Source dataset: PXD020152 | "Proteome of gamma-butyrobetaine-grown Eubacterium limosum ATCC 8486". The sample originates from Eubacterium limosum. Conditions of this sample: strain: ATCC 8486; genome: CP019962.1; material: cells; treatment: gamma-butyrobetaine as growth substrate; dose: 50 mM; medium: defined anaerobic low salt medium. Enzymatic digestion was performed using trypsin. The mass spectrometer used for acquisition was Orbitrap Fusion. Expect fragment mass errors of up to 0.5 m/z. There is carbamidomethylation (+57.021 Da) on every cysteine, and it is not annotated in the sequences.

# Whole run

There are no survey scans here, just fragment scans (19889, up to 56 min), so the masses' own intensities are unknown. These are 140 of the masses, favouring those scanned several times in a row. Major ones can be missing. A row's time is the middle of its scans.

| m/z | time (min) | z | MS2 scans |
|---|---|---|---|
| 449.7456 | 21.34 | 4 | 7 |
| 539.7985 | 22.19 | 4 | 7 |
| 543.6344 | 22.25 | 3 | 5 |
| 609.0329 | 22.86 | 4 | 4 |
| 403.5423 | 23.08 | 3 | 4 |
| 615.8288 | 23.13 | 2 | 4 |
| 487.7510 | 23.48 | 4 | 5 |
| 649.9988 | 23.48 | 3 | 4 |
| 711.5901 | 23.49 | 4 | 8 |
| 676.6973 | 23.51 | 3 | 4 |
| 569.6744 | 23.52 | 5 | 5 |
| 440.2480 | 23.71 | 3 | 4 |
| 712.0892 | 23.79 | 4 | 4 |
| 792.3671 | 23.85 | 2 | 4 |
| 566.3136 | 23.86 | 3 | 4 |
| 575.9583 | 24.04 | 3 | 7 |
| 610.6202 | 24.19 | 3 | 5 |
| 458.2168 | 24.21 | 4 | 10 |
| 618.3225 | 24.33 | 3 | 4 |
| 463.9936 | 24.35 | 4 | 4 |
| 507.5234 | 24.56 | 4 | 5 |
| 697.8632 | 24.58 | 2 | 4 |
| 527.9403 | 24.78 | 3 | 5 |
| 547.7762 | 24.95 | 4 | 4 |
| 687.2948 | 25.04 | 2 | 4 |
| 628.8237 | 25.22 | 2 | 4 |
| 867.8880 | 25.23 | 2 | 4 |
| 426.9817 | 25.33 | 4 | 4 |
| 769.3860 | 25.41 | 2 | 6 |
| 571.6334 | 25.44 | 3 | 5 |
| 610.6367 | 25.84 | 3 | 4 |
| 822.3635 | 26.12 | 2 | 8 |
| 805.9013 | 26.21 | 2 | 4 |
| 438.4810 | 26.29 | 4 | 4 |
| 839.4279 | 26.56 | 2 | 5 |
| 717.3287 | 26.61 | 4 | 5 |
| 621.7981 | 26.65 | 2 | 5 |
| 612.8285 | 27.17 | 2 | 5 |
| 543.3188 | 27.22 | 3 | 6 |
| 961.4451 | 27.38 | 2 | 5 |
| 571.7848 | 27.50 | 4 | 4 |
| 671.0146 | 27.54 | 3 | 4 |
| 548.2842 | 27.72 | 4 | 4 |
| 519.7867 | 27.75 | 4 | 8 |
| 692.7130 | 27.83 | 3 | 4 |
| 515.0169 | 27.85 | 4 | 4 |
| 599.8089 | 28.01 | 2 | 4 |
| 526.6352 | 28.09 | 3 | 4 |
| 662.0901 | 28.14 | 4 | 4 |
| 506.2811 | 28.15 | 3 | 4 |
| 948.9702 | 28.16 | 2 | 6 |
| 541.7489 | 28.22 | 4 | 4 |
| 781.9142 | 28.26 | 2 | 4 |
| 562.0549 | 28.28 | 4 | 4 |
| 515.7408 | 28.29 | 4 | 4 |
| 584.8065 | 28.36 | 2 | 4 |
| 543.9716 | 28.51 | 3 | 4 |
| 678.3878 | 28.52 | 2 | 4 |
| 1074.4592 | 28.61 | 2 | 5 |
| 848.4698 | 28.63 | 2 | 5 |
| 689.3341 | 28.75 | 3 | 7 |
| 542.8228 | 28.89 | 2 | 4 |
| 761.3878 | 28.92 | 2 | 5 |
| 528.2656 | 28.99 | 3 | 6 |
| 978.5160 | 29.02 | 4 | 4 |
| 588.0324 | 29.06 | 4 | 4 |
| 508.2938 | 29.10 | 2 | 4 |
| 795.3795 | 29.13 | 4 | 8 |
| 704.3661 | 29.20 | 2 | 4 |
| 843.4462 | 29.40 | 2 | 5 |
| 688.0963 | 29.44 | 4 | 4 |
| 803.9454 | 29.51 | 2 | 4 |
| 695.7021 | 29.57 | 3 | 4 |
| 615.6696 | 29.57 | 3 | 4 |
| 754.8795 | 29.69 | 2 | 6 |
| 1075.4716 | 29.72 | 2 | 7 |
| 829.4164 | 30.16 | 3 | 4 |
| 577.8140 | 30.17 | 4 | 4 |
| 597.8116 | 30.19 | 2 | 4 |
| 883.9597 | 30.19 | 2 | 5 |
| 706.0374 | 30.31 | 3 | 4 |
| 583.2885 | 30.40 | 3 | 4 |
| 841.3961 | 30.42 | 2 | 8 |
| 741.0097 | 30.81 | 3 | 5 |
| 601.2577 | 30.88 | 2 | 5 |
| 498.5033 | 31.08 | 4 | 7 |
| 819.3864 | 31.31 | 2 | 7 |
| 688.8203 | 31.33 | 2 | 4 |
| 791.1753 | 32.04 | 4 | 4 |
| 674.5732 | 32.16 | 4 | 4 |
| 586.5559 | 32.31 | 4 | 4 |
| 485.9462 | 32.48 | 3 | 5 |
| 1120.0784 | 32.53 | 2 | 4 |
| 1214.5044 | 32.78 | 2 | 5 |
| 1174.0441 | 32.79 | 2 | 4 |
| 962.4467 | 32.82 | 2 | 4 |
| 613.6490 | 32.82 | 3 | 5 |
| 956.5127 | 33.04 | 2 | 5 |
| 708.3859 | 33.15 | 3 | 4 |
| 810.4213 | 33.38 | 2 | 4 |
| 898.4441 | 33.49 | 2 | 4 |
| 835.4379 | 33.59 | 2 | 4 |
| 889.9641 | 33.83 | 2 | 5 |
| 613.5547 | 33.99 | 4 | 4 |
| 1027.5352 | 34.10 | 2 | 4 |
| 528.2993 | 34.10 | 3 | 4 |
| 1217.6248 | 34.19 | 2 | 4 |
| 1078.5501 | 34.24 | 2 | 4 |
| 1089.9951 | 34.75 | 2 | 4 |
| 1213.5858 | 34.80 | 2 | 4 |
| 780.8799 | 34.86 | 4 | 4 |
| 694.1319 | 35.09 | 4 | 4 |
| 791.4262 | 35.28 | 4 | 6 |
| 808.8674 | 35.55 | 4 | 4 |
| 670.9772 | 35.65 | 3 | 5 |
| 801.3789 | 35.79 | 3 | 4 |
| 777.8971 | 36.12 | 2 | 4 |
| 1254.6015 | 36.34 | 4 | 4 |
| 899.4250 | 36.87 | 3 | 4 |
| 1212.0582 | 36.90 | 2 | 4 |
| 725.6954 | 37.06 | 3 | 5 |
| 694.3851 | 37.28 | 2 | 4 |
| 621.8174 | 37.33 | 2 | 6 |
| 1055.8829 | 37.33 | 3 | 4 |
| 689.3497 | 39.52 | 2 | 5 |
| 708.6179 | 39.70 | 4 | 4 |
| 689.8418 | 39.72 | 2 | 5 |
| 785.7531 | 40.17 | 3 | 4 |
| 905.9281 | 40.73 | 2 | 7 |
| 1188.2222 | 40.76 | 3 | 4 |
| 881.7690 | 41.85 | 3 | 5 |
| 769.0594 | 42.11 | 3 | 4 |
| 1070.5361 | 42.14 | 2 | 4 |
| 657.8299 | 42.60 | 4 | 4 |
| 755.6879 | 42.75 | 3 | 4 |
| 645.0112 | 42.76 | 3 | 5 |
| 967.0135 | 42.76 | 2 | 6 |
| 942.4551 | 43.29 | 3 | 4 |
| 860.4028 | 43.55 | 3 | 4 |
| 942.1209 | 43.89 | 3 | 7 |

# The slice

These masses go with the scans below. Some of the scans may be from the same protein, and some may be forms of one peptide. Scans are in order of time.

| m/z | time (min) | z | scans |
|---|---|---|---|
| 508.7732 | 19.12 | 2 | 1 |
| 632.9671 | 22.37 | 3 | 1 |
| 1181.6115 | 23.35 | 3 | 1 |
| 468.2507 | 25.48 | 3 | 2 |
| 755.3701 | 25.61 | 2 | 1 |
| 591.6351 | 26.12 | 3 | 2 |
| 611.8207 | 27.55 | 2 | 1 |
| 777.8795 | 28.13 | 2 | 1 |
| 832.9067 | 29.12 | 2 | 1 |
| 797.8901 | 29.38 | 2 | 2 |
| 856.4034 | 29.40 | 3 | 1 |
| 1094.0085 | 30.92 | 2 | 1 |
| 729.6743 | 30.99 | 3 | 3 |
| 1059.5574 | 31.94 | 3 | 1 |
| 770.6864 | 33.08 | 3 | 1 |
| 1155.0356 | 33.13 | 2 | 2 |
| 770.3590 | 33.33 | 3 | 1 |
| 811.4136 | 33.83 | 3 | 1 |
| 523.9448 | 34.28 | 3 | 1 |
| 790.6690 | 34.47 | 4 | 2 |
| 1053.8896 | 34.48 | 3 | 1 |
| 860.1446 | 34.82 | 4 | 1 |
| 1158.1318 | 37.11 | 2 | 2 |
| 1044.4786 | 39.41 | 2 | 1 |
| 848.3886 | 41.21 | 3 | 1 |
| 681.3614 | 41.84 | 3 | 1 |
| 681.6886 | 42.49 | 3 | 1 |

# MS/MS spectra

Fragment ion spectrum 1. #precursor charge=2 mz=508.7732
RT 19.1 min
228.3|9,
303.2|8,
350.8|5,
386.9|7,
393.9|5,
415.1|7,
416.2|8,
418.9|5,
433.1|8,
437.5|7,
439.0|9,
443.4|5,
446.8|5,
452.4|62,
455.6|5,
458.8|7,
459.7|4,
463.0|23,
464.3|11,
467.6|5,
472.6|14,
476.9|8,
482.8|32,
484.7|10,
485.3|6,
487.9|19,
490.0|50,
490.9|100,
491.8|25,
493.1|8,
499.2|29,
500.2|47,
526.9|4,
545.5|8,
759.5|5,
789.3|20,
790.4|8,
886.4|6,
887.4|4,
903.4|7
Proposed sequence: INDEEIKR, very strong, 99%
Protein: peptidylprolyl isomerase (B2M23_07485, A0AAC9QTH2)
Matched peaks: 303.2: y2 +KR, 416.2: y3 +I, 545.5: y4 +E, 789.3: y6 +DE, 903.4: y7 +N, 452.4: y7(2+), 228.3: b2 +IN, 886.4: y7-17, 500.2: parent-18(2+), 790.4: y6 isotope, 887.4: y7-17 isotope

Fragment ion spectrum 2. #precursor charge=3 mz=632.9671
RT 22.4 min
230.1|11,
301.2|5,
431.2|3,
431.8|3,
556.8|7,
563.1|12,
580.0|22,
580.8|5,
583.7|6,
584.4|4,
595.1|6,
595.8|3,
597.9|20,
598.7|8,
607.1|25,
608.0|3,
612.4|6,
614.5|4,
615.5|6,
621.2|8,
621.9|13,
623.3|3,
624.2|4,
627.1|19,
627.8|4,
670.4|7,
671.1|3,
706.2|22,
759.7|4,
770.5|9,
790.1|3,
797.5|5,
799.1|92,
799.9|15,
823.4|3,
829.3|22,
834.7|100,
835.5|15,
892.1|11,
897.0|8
Proposed sequence: NDAGEASFEDKKDEITK, very strong, 99%
Protein: peptidylprolyl isomerase (B2M23_07485, A0AAC9QTH2)
Matched peaks: 670.4: y11(2+), 706.2: y12(2+) +A, 770.5: y13(2+) +E, 799.1: y14(2+) +G, 834.7: y15(2+) +A, 892.1: y16(2+) +D, 230.1: b2 +ND, 301.2: b3 +A

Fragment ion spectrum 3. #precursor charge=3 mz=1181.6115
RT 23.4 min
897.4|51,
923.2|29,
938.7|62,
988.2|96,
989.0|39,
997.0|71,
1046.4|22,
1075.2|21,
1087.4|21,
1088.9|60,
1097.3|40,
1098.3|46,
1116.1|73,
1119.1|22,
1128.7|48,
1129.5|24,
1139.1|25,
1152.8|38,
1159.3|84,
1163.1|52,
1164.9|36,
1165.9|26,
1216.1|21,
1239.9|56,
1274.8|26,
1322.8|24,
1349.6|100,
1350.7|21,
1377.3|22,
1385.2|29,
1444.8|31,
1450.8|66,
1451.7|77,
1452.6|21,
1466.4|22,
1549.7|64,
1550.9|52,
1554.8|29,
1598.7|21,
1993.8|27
Proposed sequence: EYAIVNVGELNAFEENTVVTPELLLEYGFIR with an M+1 precursor, weak, 55%
Protein: Large ribosomal subunit protein uL15 (rplO, A0A0U3FTW8), if the peptide is right
Matched peaks: 897.4: y7, 1349.6: y11, 1450.8: y12 +T, 1377.3: y24(2+), 1046.4: b19(2+), 1097.3: b20(2+) +T, 938.7: b17-18(2+), 988.2: b18-18(2+) or y17-18(2+), 997.0: y17(2+) or b18(2+), 1549.7: y13 or b14, 1350.7: y11 isotope

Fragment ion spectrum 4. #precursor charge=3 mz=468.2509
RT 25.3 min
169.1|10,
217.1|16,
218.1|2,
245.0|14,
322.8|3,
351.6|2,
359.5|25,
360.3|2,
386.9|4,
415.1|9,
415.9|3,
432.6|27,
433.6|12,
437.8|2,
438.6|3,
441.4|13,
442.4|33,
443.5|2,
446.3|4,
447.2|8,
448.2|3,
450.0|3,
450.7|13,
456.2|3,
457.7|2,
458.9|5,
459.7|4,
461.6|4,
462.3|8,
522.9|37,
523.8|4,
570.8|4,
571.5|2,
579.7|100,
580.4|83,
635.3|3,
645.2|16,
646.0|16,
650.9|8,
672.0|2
Proposed sequence: IMNPTSDVLEKR, very strong, 99%
Protein: O-acetylhomoserine aminocarboxypropyltransferase (B2M23_03855, A0AAC9QSA2)
Matched peaks: 432.6: y3 +EKR, 217.1: y3(2+), 522.9: y9(2+), 579.7: y10(2+) +N, 359.5: b3 +IMN, 415.1: y7-18(2+)

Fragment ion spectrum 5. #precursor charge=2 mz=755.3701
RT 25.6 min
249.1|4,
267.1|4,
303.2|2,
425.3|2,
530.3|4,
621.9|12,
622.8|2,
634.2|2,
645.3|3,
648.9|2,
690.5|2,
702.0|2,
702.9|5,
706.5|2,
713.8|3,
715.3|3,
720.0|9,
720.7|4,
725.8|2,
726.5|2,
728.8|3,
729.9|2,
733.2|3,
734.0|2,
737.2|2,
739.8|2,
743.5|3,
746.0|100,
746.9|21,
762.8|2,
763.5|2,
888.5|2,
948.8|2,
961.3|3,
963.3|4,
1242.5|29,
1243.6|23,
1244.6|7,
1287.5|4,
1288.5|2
Proposed sequence: EHPEEELDQVVGK with an M+1 precursor, very strong, 99%
Protein: peptidylprolyl isomerase (B2M23_07485, A0AAC9QTH2)
Matched peaks: 303.2: y3 +VGK, 530.3: y5 +QV, 645.3: y6 +D, 1242.5: y11, 621.9: y11(2+), 690.5: y12(2+) +H, 267.1: b2 +EH, 249.1: b2-18, 733.2: b6-18, 961.3: b8-18, 1287.5: b11-18, 746.0: parent-18(2+), 734.0: b6-18 isotope, 1243.6: y11 isotope

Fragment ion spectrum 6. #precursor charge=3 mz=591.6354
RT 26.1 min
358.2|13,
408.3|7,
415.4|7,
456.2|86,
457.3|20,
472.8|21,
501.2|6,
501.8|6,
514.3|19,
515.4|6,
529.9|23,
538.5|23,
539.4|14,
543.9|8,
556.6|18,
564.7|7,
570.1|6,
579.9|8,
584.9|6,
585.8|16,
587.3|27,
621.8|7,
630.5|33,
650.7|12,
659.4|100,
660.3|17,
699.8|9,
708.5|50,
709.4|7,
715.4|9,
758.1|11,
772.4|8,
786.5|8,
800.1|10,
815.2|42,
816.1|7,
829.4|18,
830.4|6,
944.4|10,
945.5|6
Proposed sequence: SGGGVRPGFEGGQMPLAR, very strong, 99%
Protein: Large ribosomal subunit protein uL15 (rplO, A0A0U3FTW8)
Matched peaks: 456.2: y4, 587.3: y5 +M, 715.4: y6 +Q, 772.4: y7 +G, 829.4: y8 +G, 415.4: y8(2+), 630.5: y12(2+), 708.5: y13(2+) +R, 758.1: y14(2+) +V, 786.5: y15(2+) +G, 815.2: y16(2+) +G, 358.2: b5, 514.3: b6 +R, 408.3: b9(2+) +PGF, 944.4: b10 +E, 501.2: b11(2+) +G, 529.9: b12(2+) +G, 659.4: b14(2+) +QM, 800.1: b17(2+) +PLA, 472.8: b10(2+) or y13(3+), 585.8: parent-18(3+), 457.3: y4 isotope, 515.4: b6 isotope, 830.4: y8 isotope, 945.5: b10 isotope

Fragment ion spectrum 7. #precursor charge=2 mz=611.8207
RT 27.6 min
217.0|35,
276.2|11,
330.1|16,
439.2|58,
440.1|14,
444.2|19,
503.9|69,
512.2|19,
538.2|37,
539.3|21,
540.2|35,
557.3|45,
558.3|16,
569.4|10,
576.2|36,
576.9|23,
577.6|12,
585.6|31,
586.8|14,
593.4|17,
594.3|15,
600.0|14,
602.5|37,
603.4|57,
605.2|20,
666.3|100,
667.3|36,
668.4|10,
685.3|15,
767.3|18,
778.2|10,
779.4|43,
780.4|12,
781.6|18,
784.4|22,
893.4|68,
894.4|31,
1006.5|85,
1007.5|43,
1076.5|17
Proposed sequence: SELNIQVYEK, very strong, 99%
Protein: peptidylprolyl isomerase (B2M23_07485, A0AAC9QTH2)
Matched peaks: 276.2: y2 +EK, 439.2: y3 +Y, 538.2: y4 +V, 666.3: y5 +Q, 779.4: y6 +I, 893.4: y7 +N, 1006.5: y8 +L, 503.9: y8(2+), 217.0: b2 +SE, 330.1: b3 +L, 444.2: b4 +N, 557.3: b5 +I, 685.3: b6 +Q, 784.4: b7 +V, 1076.5: b9 +YE, 540.2: b5-17, 767.3: b7-17, 602.5: parent-18(2+), 440.1: y3 isotope, 558.3: b5 isotope, 667.3: y5 isotope, 780.4: y6 isotope, 894.4: y7 isotope, 1007.5: y8 isotope

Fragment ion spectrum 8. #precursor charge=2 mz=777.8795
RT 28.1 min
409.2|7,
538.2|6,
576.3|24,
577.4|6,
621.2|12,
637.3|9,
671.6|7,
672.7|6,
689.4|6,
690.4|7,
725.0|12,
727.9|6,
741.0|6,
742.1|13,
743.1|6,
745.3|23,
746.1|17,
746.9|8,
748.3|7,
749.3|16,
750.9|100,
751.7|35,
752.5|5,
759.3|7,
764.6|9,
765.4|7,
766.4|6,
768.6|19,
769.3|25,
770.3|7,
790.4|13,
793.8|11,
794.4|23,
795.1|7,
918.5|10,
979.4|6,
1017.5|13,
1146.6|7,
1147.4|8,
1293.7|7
Proposed sequence: no confident match

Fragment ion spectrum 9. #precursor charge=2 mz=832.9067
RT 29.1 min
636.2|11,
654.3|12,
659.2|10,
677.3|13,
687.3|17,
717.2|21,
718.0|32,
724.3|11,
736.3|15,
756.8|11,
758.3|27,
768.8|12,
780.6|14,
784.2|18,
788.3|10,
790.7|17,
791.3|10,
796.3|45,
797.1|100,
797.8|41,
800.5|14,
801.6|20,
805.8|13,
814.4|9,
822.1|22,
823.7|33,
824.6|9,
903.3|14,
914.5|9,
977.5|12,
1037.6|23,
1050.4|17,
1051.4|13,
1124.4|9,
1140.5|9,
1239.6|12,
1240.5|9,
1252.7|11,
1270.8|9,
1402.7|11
Proposed sequence: TEYGYHIIYVYDK with an M+1 precursor, very strong, 99%
Protein: peptidylprolyl isomerase (B2M23_07485, A0AAC9QTH2)
Matched peaks: 687.3: y5, 800.5: y6 +I, 1050.4: y8 +HI, 1270.8: y10 +GY, 977.5: b8, 1140.5: b9 +Y, 1239.6: b10 +V, 1402.7: b11 +Y, 1252.7: y10-18, 823.7: parent-18(2+), 1051.4: y8 isotope, 1240.5: b10 isotope

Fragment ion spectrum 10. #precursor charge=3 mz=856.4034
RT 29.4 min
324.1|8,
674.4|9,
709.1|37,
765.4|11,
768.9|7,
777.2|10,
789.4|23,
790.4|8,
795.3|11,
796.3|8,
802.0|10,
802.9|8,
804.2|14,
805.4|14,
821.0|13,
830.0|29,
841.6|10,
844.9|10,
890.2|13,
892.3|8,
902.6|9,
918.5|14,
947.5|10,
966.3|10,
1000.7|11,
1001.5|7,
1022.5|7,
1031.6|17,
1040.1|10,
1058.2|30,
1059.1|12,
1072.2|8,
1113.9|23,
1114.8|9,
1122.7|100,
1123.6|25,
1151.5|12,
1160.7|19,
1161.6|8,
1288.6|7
Proposed sequence: YCEDNNIEIKQEEIDNALQTK, very strong, 99%
Protein: peptidylprolyl isomerase (B2M23_07485, A0AAC9QTH2)
Matched peaks: 674.4: y6, 789.4: y7 +D, 902.6: y8 +I, 1031.6: y9 +E, 1288.6: y11 +QE, 709.1: y12(2+) +K, 765.4: y13(2+) +I, 830.0: y14(2+) +E, 1000.7: y17(2+) +NNI, 1058.2: y18(2+) +D, 1122.7: y19(2+) +E, 324.1: b2 +YC, 1151.5: b9, 768.9: b12(2+) +KQE, 890.2: b14(2+) +EI, 947.5: b15(2+) +D, 1040.1: b17(2+) +NA, 821.0: y14-18(2+), 892.3: b7-17, 1160.7: b19(2+) or y10, 790.4: y7 isotope

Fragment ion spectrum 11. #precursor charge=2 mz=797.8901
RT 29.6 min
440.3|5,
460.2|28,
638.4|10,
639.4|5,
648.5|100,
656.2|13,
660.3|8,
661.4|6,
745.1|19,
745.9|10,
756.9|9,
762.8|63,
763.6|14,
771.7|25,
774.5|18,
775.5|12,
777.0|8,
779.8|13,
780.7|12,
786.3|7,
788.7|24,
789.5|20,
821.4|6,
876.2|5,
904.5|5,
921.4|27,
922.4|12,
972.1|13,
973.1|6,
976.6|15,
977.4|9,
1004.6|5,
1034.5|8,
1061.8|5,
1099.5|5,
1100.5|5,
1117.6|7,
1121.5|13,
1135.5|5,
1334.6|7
Proposed sequence: ETNESIFNSIAQNK, very strong, 99%
Protein: peptidylprolyl isomerase (B2M23_07485, A0AAC9QTH2)
Matched peaks: 460.2: y4, 660.3: y6 +SI, 774.5: y7 +N, 921.4: y8 +F, 1034.5: y9 +I, 1121.5: y10 +S, 821.4: b7, 1135.5: b10 +NSI, 1334.6: b12 +AQ, 904.5: y8-17, 656.2: b6-18, 1117.6: b10-18, 788.7: parent-18(2+), 775.5: y7 isotope, 922.4: y8 isotope

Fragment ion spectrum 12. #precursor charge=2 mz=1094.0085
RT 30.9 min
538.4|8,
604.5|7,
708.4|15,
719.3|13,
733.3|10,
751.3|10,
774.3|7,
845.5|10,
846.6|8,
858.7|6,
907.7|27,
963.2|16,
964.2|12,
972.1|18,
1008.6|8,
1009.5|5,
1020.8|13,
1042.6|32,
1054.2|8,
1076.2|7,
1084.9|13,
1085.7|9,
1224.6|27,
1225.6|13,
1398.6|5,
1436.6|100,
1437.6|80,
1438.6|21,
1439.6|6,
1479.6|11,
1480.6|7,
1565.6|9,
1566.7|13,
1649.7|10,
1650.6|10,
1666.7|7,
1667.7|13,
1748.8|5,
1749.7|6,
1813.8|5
Proposed sequence: FPEFTEPDESYHGIVYTR, very strong, 99%
Protein: O-acetylhomoserine aminocarboxypropyltransferase (B2M23_03855, A0AAC9QSA2)
Matched peaks: 538.4: y4, 708.4: y6 +GI, 845.5: y7 +H, 1008.6: y8 +Y, 1224.6: y10 +ES, 1436.6: y12 +PD, 719.3: y12(2+), 1565.6: y13 +E, 1666.7: y14 +T, 1813.8: y15 +F, 907.7: y15(2+), 972.1: y16(2+) +E, 1020.8: y17(2+) +P, 751.3: b6, 963.2: b8 +PD, 1479.6: b12, 1649.7: b14 +GI, 1748.8: b15 +V, 774.3: y13-18(2+), 733.3: b6-18, 1084.9: parent-18(2+), 964.2: b8 isotope, 1009.5: y8 isotope, 1225.6: y10 isotope, 1437.6: y12 isotope, 1480.6: b12 isotope, 1650.6: b14 isotope, 1749.7: b15 isotope

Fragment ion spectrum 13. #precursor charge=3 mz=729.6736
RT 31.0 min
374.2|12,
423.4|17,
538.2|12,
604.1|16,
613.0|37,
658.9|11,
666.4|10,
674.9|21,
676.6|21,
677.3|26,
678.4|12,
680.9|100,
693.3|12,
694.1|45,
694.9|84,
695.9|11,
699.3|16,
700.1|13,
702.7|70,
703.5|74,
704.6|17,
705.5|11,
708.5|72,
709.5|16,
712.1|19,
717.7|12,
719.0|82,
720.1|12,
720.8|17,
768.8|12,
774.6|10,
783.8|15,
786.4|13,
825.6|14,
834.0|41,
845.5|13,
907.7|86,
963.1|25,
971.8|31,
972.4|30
The same neutral mass as scan 12, at another charge and at about the same time. Recurring here: that scan's y4, y6, y7, y12(2+), y15(2+) and y16(2+).
Proposed sequence: FPEFTEPDESYHGIVYTR, very strong, 99%
Protein: O-acetylhomoserine aminocarboxypropyltransferase (B2M23_03855, A0AAC9QSA2)
Matched peaks: 538.2: y4, 708.5: y6 +GI, 845.5: y7 +H, 423.4: y7(2+), 613.0: y10(2+) +ESY, 719.0: y12(2+) +PD, 783.8: y13(2+) +E, 834.0: y14(2+) +T, 907.7: y15(2+) +F, 971.8: y16(2+) +E, 680.9: y17(3+) +P, 374.2: b3 +FPE, 768.8: b13(2+), 709.5: y6 isotope

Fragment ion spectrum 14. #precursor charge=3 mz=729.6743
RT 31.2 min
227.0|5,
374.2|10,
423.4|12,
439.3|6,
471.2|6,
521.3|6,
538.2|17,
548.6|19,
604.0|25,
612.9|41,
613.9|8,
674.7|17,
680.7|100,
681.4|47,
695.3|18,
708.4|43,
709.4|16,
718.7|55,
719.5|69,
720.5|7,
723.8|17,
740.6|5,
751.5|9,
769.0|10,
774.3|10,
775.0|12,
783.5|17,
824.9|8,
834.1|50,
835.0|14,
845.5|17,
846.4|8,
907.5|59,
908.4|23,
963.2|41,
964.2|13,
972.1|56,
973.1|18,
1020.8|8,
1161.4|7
Same neutral mass as scan 12, in a different charge state and at about the same time. Recurring here: scan 12's b6, y4, y6, y7, y15(2+), y16(2+) and y17(2+).
Proposed sequence: FPEFTEPDESYHGIVYTR, very strong, 99%
Protein: O-acetylhomoserine aminocarboxypropyltransferase (B2M23_03855, A0AAC9QSA2)
Matched peaks: 439.3: y3 +YTR, 538.2: y4 +V, 708.4: y6 +GI, 845.5: y7 +H, 423.4: y7(2+), 548.6: y9(2+) +SY, 612.9: y10(2+) +E, 718.7: y12(2+) +PD, 783.5: y13(2+) +E, 834.1: y14(2+) +T, 907.5: y15(2+) +F, 972.1: y16(2+) +E, 1020.8: y17(2+) +P, 680.7: y17(3+), 374.2: b3 +FPE, 751.5: b6 +FTE, 740.6: b12(2+), 769.0: b13(2+) +G, 227.0: b2-18, 1161.4: b10-18, 963.2: b8 or y16-18(2+), 723.8: parent-18(3+), 709.4: y6 isotope, 846.4: y7 isotope

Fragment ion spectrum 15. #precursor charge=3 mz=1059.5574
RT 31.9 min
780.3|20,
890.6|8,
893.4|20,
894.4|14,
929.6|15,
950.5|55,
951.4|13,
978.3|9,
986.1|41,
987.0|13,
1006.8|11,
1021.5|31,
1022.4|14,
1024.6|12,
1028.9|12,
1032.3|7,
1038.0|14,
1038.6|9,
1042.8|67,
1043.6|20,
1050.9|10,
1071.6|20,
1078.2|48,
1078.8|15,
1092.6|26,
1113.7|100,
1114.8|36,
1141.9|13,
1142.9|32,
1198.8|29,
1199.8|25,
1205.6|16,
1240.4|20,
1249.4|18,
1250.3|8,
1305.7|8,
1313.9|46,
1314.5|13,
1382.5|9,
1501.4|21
Proposed sequence: SLVIHPATTTHQQLSGDALLAAGITEDM[Oxidation]IR with an M+1 precursor, strong, 90%
Protein: O-acetylhomoserine aminocarboxypropyltransferase (B2M23_03855, A0AAC9QSA2)
Matched peaks: 780.3: y6, 893.4: y7 +I, 950.5: y8 +G, 1021.5: y9 +A, 1092.6: y10 +A, 1205.6: y11 +L, 1382.5: y26(2+), 929.6: b18(2+), 986.1: b19(2+) +L, 1042.8: b20(2+) +L, 1113.7: b22(2+) +AA, 1198.8: b24(2+) +GI, 1249.4: b25(2+) +T, 1501.4: b29(2+), 1078.2: y20(2+) or b21(2+), 1313.9: b26(2+) or y25(2+), 894.4: y7 isotope, 951.4: y8 isotope, 1022.4: y9 isotope

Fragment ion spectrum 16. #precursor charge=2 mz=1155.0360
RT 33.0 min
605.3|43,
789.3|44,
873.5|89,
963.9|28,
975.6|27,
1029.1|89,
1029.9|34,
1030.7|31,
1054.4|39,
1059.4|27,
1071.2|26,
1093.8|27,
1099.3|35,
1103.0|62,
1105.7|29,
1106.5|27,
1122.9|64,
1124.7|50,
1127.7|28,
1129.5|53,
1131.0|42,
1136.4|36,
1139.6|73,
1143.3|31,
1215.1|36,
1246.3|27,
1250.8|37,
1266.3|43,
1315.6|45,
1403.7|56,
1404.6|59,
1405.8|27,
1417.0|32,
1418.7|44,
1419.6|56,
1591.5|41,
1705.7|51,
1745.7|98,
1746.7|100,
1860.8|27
Proposed sequence: TTFVDPDDPANFEAAINENTK, strong, 90%
Protein: O-acetylhomoserine aminocarboxypropyltransferase (B2M23_03855, A0AAC9QSA2)
Matched peaks: 605.3: y5, 789.3: y7 +AI, 1136.4: y10 +FEA, 1250.8: y11 +N, 1418.7: y13 +PA, 1745.7: y16 +PDD, 873.5: y16(2+), 1860.8: y17 +D, 1054.4: y19(2+) +FV, 1059.4: b10, 1591.5: b15, 1746.7: y16 isotope

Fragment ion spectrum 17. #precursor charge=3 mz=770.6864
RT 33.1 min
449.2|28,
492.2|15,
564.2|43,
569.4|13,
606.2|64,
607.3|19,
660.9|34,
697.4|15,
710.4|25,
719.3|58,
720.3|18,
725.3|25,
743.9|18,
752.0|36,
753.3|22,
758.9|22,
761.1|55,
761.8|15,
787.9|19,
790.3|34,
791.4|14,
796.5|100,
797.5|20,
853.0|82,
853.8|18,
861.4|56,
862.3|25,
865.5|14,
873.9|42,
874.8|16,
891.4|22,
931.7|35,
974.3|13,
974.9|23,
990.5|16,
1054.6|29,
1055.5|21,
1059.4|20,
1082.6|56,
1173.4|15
Relative to scan 16, this peptide measures about 0.98 Da heavier. Shared peaks include that scan's b10, y16(2+) and y19(2+).
Proposed sequence: TTFVDPDDPANFEAAINEN[Deamidated]TK, weak, 55% or TTFVDPDDPANFEAAIN[Deamidated]ENTK, weak, 40%
Protein: O-acetylhomoserine aminocarboxypropyltransferase (B2M23_03855, A0AAC9QSA2)
Matched peaks for the leading candidate: 492.2: y4, 606.2: y5 +N, 719.3: y6 +I, 790.3: y7 +A, 861.4: y8 +A, 990.5: y9 +E, 569.4: y10(2+) +F, 710.4: y13(2+) +PAN, 873.9: y16(2+) +PDD, 931.7: y17(2+) +D, 1054.6: y19(2+) +FV, 449.2: b4, 564.2: b5 +D, 891.4: b8 +PDD, 1059.4: b10 +PA, 1173.4: b11 +N, 660.9: b12(2+) +F, 725.3: b13(2+) +E, 761.1: b14(2+) +A, 796.5: b15(2+) +A, 853.0: b16(2+) +I, 974.9: b18(2+) +NE, 1082.6: b20(2+) +N[Deamidated]T, 758.9: y14-18(2+), 752.0: b14-18(2+), 607.3: y5 isotope, 720.3: y6 isotope, 791.4: y7 isotope, 862.3: y8 isotope

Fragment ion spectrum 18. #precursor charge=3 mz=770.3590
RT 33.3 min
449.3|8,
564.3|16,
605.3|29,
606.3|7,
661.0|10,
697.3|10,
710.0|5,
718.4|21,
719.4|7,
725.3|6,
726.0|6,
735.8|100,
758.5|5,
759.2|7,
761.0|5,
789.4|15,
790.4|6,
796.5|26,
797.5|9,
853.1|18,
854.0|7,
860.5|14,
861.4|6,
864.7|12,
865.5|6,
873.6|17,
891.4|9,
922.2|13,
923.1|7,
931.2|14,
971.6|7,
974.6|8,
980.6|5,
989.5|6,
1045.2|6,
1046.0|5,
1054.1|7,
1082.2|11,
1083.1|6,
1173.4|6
The same neutral mass as scan 16, at another charge and at about the same time. Shared peaks include that scan's y5, y7, y16(2+) and y19(2+).
Proposed sequence: TTFVDPDDPANFEAAINENTK, very strong, 99%
Protein: O-acetylhomoserine aminocarboxypropyltransferase (B2M23_03855, A0AAC9QSA2)
Matched peaks: 605.3: y5, 718.4: y6 +I, 789.4: y7 +A, 860.5: y8 +A, 989.5: y9 +E, 710.0: y13(2+), 873.6: y16(2+) +PDD, 931.2: y17(2+) +D, 980.6: y18(2+) +V, 1054.1: y19(2+) +F, 449.3: b4, 564.3: b5 +D, 891.4: b8 +PDD, 1173.4: b11 +PAN, 661.0: b12(2+) +F, 725.3: b13(2+) +E, 761.0: b14(2+) +A, 796.5: b15(2+) +A, 853.1: b16(2+) +I, 974.6: b18(2+) +NE, 1082.2: b20(2+) +NT, 864.7: y16-18(2+), 1045.2: y19-18(2+), 606.3: y5 isotope, 719.4: y6 isotope, 790.4: y7 isotope, 861.4: y8 isotope

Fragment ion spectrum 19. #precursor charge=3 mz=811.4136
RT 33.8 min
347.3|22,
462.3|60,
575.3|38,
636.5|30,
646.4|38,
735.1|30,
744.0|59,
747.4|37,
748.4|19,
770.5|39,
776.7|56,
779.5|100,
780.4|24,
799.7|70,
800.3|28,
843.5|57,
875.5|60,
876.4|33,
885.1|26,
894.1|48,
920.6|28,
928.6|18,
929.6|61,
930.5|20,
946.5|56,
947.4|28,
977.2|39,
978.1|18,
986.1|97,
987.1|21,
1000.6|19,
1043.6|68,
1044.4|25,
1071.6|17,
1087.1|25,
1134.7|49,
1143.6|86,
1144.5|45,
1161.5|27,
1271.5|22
Proposed sequence: KDNITIDEAAAESQAQTALDSLK, very strong, 99%
Protein: peptidylprolyl isomerase (B2M23_07485, A0AAC9QTH2)
Matched peaks: 347.3: y3 +SLK, 462.3: y4 +D, 575.3: y5 +L, 646.4: y6 +A, 747.4: y7 +T, 875.5: y8 +Q, 946.5: y9 +A, 1161.5: y11 +SQ, 800.3: b7, 1000.6: b9 +EA, 1071.6: b10 +A, 1271.5: b12 +AE, 636.5: b12(2+), 744.0: b14(2+) +SQ, 779.5: b15(2+) +A, 843.5: b16(2+) +Q, 894.1: b17(2+) +T, 986.1: b19(2+) +AL, 1043.6: b20(2+) +D, 1087.1: b21(2+) +S, 1143.6: b22(2+) +L, 928.6: y9-18, 735.1: b14-18(2+), 770.5: b15-18(2+), 885.1: b17-18(2+), 920.6: b18-18(2+), 977.2: b19-18(2+), 1134.7: b22-18(2+), 929.6: b18(2+) or b8, 748.4: y7 isotope, 876.4: y8 isotope, 947.4: y9 isotope

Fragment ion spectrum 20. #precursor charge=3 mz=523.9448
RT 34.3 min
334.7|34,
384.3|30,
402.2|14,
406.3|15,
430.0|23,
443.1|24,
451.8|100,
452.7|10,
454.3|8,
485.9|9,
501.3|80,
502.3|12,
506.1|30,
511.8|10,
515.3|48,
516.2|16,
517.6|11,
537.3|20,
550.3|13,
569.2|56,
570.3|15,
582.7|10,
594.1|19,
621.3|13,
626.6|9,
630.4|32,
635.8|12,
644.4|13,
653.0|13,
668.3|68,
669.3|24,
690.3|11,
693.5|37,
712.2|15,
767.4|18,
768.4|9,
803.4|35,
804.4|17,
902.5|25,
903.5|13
Proposed sequence: ALDFGADIVVYSATK, very strong, 99%
Protein: O-acetylhomoserine aminocarboxypropyltransferase (B2M23_03855, A0AAC9QSA2)
Matched peaks: 406.3: y4, 569.2: y5 +Y, 668.3: y6 +V, 334.7: y6(2+), 767.4: y7 +V, 384.3: y7(2+), 635.8: y12(2+), 693.5: y13(2+) +D, 690.3: b7, 803.4: b8 +I, 402.2: b8(2+), 902.5: b9 +V, 451.8: b9(2+), 501.3: b10(2+) +V, 626.6: b12(2+) +YS, 653.0: b13-18(2+), 570.3: y5 isotope, 669.3: y6 isotope, 768.4: y7 isotope, 804.4: b8 isotope, 903.5: b9 isotope

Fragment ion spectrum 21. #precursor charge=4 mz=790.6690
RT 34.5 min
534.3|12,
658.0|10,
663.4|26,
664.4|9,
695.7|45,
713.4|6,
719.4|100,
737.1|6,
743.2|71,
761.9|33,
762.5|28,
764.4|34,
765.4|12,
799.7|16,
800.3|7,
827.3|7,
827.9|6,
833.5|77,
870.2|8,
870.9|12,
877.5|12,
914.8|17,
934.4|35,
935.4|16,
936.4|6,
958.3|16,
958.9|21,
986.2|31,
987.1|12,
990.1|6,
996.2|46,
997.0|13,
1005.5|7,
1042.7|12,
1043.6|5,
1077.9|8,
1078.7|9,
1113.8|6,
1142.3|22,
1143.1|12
Proposed sequence: SLVIHPATTTHQQLSGDALLAAGITEDMIR, strong, 90%
Protein: O-acetylhomoserine aminocarboxypropyltransferase (B2M23_03855, A0AAC9QSA2)
Matched peaks: 534.3: y4, 663.4: y5 +E, 764.4: y6 +T, 877.5: y7 +I, 934.4: y8 +G, 1005.5: y9 +A, 986.2: b19(2+), 658.0: b19(3+), 1042.7: b20(2+) +L, 695.7: b20(3+), 719.4: b21(3+) +A, 1113.8: b22(2+) +A, 743.2: b22(3+), 1142.3: b23(2+) +G, 761.9: b23(3+), 833.5: b25(3+) +IT, 914.8: b27(3+) +ED, 958.3: b28(3+) +M, 996.2: b29(3+) +I, 799.7: b24(3+) or b15-17(2+), 664.4: y5 isotope, 765.4: y6 isotope, 935.4: y8 isotope

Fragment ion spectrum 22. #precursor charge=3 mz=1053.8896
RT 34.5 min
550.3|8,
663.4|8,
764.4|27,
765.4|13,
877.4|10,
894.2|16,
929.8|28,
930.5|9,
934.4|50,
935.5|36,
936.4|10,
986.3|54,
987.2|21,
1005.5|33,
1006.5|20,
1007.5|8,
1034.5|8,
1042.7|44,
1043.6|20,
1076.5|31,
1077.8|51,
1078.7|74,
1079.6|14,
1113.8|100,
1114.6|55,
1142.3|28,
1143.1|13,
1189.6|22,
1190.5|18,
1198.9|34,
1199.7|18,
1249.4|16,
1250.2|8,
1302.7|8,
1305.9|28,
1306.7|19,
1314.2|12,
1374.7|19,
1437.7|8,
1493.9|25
Same neutral mass as scan 21, in a different charge state and at about the same time. Shared peaks include that scan's b19(2+), b20(2+), b22(2+), b23(2+), y5, y7, y8 and y9.
Proposed sequence: SLVIHPATTTHQQLSGDALLAAGITEDMIR, strong, 90%
Protein: O-acetylhomoserine aminocarboxypropyltransferase (B2M23_03855, A0AAC9QSA2)
Matched peaks: 663.4: y5, 877.4: y7 +IT, 934.4: y8 +G, 1005.5: y9 +A, 1076.5: y10 +A, 1189.6: y11 +L, 1302.7: y12 +L, 1305.9: y25(2+), 550.3: b5, 894.2: b17(2+), 929.8: b18(2+) +A, 986.3: b19(2+) +L, 1042.7: b20(2+) +L, 1077.8: b21(2+) +A, 1113.8: b22(2+) +A, 1142.3: b23(2+) +G, 1198.9: b24(2+) +I, 1249.4: b25(2+) +T, 1314.2: b26(2+) +E, 1034.5: b20-17(2+), 764.4: y6 or b14(2+), 935.5: y8 isotope, 1006.5: y9 isotope, 1190.5: y11 isotope

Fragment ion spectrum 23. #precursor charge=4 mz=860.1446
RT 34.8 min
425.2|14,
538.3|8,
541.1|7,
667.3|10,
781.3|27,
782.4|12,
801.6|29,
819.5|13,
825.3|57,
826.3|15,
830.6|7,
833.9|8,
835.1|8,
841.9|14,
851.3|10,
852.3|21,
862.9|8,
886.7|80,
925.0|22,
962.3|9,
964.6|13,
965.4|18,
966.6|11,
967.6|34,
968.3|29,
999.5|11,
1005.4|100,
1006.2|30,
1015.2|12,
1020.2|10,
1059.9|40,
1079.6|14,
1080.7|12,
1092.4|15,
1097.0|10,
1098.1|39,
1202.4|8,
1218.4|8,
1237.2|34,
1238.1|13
Proposed sequence: DHKDSYDESTVSAEHILTEDEALANEIYDK, very strong, 99%
Protein: peptidylprolyl isomerase (B2M23_07485, A0AAC9QTH2)
Matched peaks: 425.2: y3 +YDK, 538.3: y4 +I, 667.3: y5 +E, 781.3: y6 +N, 852.3: y7 +A, 965.4: y8 +L, 851.3: b15(2+), 964.6: b17(2+) +IL, 1015.2: b18(2+) +T, 1079.6: b19(2+) +E, 801.6: b21(3+) +DE, 1237.2: b22(2+) +A, 825.3: b22(3+), 862.9: b23(3+) +L, 886.7: b24(3+) +A, 967.6: b26(3+) +NE, 1005.4: b27(3+) +I, 1059.9: b28(3+) +Y, 1098.1: b29(3+) +D, 962.3: a8, 782.4: y6 isotope

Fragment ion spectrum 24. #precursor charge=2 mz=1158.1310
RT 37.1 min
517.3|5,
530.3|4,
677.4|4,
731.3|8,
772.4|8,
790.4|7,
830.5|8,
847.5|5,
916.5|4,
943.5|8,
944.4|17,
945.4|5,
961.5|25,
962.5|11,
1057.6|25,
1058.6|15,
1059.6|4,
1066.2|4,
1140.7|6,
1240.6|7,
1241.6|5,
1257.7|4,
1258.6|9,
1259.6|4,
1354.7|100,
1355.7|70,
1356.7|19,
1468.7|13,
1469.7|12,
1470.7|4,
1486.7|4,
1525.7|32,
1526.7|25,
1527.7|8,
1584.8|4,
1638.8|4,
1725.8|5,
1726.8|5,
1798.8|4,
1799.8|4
Proposed sequence: AIYIESLGNPSINIVDVEAVAK, very strong, 99%
Protein: O-acetylhomoserine aminocarboxypropyltransferase (B2M23_03855, A0AAC9QSA2)
Matched peaks: 517.3: y5, 731.3: y7 +DV, 830.5: y8 +V, 943.5: y9 +I, 1057.6: y10 +N, 1257.7: y12 +SI, 1354.7: y13 +P, 1468.7: y14 +N, 1525.7: y15 +G, 1638.8: y16 +L, 1725.8: y17 +S, 1066.2: y20(2+) +YIE, 677.4: b6, 790.4: b7 +L, 847.5: b8 +G, 961.5: b9 +N, 1058.6: b10 +P, 1258.6: b12 +SI, 1584.8: b15 +NIV, 1798.8: b17 +DV, 772.4: b7-18, 944.4: b9-17, 945.4: b9-17 isotope, 962.5: b9 isotope, 1059.6: b10 isotope, 1259.6: b12 isotope, 1355.7: y13 isotope, 1469.7: y14 isotope, 1526.7: y15 isotope, 1726.8: y17 isotope, 1799.8: b17 isotope

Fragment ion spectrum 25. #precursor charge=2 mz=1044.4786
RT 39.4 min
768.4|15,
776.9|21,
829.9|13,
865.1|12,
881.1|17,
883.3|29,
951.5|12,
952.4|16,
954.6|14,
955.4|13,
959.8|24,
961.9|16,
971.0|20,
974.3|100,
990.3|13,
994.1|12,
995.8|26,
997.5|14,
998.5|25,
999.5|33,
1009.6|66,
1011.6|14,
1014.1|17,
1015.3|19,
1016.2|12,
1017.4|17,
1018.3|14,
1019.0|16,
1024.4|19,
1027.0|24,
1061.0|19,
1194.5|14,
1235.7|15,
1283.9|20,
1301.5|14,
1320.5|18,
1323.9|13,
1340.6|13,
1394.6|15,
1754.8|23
Proposed sequence: not identified

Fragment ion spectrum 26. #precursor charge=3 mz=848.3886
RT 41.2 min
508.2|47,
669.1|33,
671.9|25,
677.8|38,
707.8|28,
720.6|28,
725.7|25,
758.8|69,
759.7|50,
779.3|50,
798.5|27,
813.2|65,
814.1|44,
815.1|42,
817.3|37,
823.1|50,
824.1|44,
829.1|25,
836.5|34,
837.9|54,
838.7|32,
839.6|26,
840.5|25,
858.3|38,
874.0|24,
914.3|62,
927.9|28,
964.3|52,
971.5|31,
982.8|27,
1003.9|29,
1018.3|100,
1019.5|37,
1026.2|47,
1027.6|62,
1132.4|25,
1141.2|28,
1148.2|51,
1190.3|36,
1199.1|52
Proposed sequence: MMFQTDDELNQYLENYFLTK, strong, 90%
Protein: peptidylprolyl isomerase (B2M23_07485, A0AAC9QTH2)
Matched peaks: 508.2: y4, 914.3: y7 +ENY, 1027.6: y8 +L, 837.9: y13(2+), 1003.9: y16(2+) +TDD, 1141.2: y18(2+) +FQ, 677.8: b11(2+), 758.8: b12(2+) +Y, 1018.3: b16(2+), 1199.1: b19(2+) +FLT, 707.8: y11-18(2+), 927.9: b15-18(2+), 1132.4: y18-17(2+) or y18-18(2+), 1190.3: y9 or b19-18(2+)

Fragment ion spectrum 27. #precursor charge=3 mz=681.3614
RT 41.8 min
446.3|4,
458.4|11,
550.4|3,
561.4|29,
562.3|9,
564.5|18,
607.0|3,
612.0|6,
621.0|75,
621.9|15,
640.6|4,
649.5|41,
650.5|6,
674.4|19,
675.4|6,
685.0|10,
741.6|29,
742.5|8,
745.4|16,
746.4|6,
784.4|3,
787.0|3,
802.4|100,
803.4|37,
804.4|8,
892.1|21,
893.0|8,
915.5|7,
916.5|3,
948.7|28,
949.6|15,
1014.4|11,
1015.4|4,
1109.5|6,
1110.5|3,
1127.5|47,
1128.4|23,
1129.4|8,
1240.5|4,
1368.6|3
Proposed sequence: VSIGLENADDLIGALDDALK, strong, 90%
Protein: O-acetylhomoserine aminocarboxypropyltransferase (B2M23_03855, A0AAC9QSA2)
Matched peaks: 446.3: y4, 561.4: y5 +D, 674.4: y6 +L, 745.4: y7 +A, 802.4: y8 +G, 915.5: y9 +I, 458.4: y9(2+), 787.0: y15(2+), 1014.4: b10, 1127.5: b11 +L, 564.5: b11(2+), 1240.5: b12 +I, 621.0: b12(2+), 649.5: b13(2+) +G, 1368.6: b14 +A, 685.0: b14(2+), 741.6: b15(2+) +L, 892.1: b18(2+) +DDA, 948.7: b19(2+) +L, 1109.5: b11-18, 612.0: b12-18(2+), 562.3: y5 isotope, 675.4: y6 isotope, 746.4: y7 isotope, 803.4: y8 isotope, 916.5: y9 isotope, 1015.4: b10 isotope, 1128.4: b11 isotope

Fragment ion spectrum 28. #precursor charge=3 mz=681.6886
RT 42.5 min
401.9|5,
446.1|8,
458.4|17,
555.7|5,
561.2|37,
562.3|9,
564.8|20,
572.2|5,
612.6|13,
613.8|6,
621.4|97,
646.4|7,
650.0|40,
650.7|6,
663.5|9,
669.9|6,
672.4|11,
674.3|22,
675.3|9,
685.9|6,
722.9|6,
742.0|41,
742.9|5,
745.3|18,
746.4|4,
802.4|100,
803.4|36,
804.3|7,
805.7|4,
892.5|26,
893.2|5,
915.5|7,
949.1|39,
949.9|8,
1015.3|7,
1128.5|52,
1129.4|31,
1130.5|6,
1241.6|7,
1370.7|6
Against scan 27, this peptide measures about 0.98 Da heavier. Shared peaks include that scan's b19(2+), y4, y5, y6, y7, y8, y9 and y9(2+).
Proposed sequence: VSIGLEN[Deamidated]ADDLIGALDDALK, moderate, 80%
Protein: O-acetylhomoserine aminocarboxypropyltransferase (B2M23_03855, A0AAC9QSA2), if the peptide is right
Matched peaks: 446.1: y4, 561.2: y5 +D, 674.3: y6 +L, 745.3: y7 +A, 802.4: y8 +G, 401.9: y8(2+), 915.5: y9 +I, 458.4: y9(2+), 572.2: y11(2+) +DL, 722.9: y14(2+) +N[Deamidated]AD, 1015.3: b10, 1128.5: b11 +L, 564.8: b11(2+), 1241.6: b12 +I, 621.4: b12(2+), 650.0: b13(2+) +G, 742.0: b15(2+) +AL, 892.5: b18(2+) +DDA, 949.1: b19(2+) +L, 555.7: b11-18(2+), 612.6: b12-18(2+) or b12-17(2+), 562.3: y5 isotope, 675.3: y6 isotope, 746.4: y7 isotope, 803.4: y8 isotope, 1129.4: b11 isotope

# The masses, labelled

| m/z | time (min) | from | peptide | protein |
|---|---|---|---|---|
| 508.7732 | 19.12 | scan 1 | INDEEIKR | peptidylprolyl isomerase (A0AAC9QTH2) |
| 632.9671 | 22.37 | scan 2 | NDAGEASFEDKKDEITK | peptidylprolyl isomerase (A0AAC9QTH2) |
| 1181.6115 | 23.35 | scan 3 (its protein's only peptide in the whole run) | EYAIVNVGELNAFEENTVVTPELLLEYGFIR with an M+1 precursor (uncertain) | rplO, if the peptide is right (rests on one peptide) |
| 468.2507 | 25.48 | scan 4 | IMNPTSDVLEKR | O-acetylhomoserine aminocarboxypropyltransferase (A0AAC9QSA2) |
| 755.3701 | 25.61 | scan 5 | EHPEEELDQVVGK with an M+1 precursor | peptidylprolyl isomerase (A0AAC9QTH2) |
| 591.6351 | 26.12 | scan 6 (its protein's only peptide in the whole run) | SGGGVRPGFEGGQMPLAR | rplO (rests on one peptide) |
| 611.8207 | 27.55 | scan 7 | SELNIQVYEK | peptidylprolyl isomerase (A0AAC9QTH2) |
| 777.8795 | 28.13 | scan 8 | not assigned | - |
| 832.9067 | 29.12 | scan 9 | TEYGYHIIYVYDK with an M+1 precursor | peptidylprolyl isomerase (A0AAC9QTH2) |
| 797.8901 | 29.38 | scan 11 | ETNESIFNSIAQNK | peptidylprolyl isomerase (A0AAC9QTH2) |
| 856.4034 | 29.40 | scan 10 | YCEDNNIEIKQEEIDNALQTK | peptidylprolyl isomerase (A0AAC9QTH2) |
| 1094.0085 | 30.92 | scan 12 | FPEFTEPDESYHGIVYTR | O-acetylhomoserine aminocarboxypropyltransferase (A0AAC9QSA2) |
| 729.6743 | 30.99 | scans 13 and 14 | FPEFTEPDESYHGIVYTR | O-acetylhomoserine aminocarboxypropyltransferase (A0AAC9QSA2) |
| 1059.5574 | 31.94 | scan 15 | SLVIHPATTTHQQLSGDALLAAGITEDM[Oxidation]IR with an M+1 precursor | O-acetylhomoserine aminocarboxypropyltransferase (A0AAC9QSA2) |
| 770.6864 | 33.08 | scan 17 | TTFVDPDDPANFEAAINEN[Deamidated]TK (site uncertain) | O-acetylhomoserine aminocarboxypropyltransferase (A0AAC9QSA2) |
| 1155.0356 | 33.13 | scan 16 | TTFVDPDDPANFEAAINENTK | O-acetylhomoserine aminocarboxypropyltransferase (A0AAC9QSA2) |
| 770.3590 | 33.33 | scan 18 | TTFVDPDDPANFEAAINENTK | O-acetylhomoserine aminocarboxypropyltransferase (A0AAC9QSA2) |
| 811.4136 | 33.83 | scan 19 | KDNITIDEAAAESQAQTALDSLK | peptidylprolyl isomerase (A0AAC9QTH2) |
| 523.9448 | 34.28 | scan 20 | ALDFGADIVVYSATK | O-acetylhomoserine aminocarboxypropyltransferase (A0AAC9QSA2) |
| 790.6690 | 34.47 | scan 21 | SLVIHPATTTHQQLSGDALLAAGITEDMIR | O-acetylhomoserine aminocarboxypropyltransferase (A0AAC9QSA2) |
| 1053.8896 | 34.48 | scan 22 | SLVIHPATTTHQQLSGDALLAAGITEDMIR | O-acetylhomoserine aminocarboxypropyltransferase (A0AAC9QSA2) |
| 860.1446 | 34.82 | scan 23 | DHKDSYDESTVSAEHILTEDEALANEIYDK | peptidylprolyl isomerase (A0AAC9QTH2) |
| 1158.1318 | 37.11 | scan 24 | AIYIESLGNPSINIVDVEAVAK | O-acetylhomoserine aminocarboxypropyltransferase (A0AAC9QSA2) |
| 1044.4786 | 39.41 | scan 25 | not assigned | - |
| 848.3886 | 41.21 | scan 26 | MMFQTDDELNQYLENYFLTK | peptidylprolyl isomerase (A0AAC9QTH2) |
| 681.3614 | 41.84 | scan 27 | VSIGLENADDLIGALDDALK | O-acetylhomoserine aminocarboxypropyltransferase (A0AAC9QSA2) |
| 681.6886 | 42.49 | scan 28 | VSIGLEN[Deamidated]ADDLIGALDDALK (uncertain) | O-acetylhomoserine aminocarboxypropyltransferase (A0AAC9QSA2), if the peptide is right |

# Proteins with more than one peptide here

- Scans 1, 2, 5, 7, 9, 10, 11, 19, 23 and 26: 10 peptides of peptidylprolyl isomerase (B2M23_07485, A0AAC9QTH2). These scans cover residues 101-123, 171-191, 222-235, 240-260, 266-285, 326-355, 414-443 and 485-494 of its 497 residues.
- Scans 4, 12, 13, 14, 15, 16, 17, 18, 20, 21, 22, 24 and 27: 7 peptides of O-acetylhomoserine aminocarboxypropyltransferase (B2M23_03855, A0AAC9QSA2). These scans cover residues 60-71, 130-172, 195-209, 236-253 and 376-425 of its 429 residues. Scan 28 may belong here too.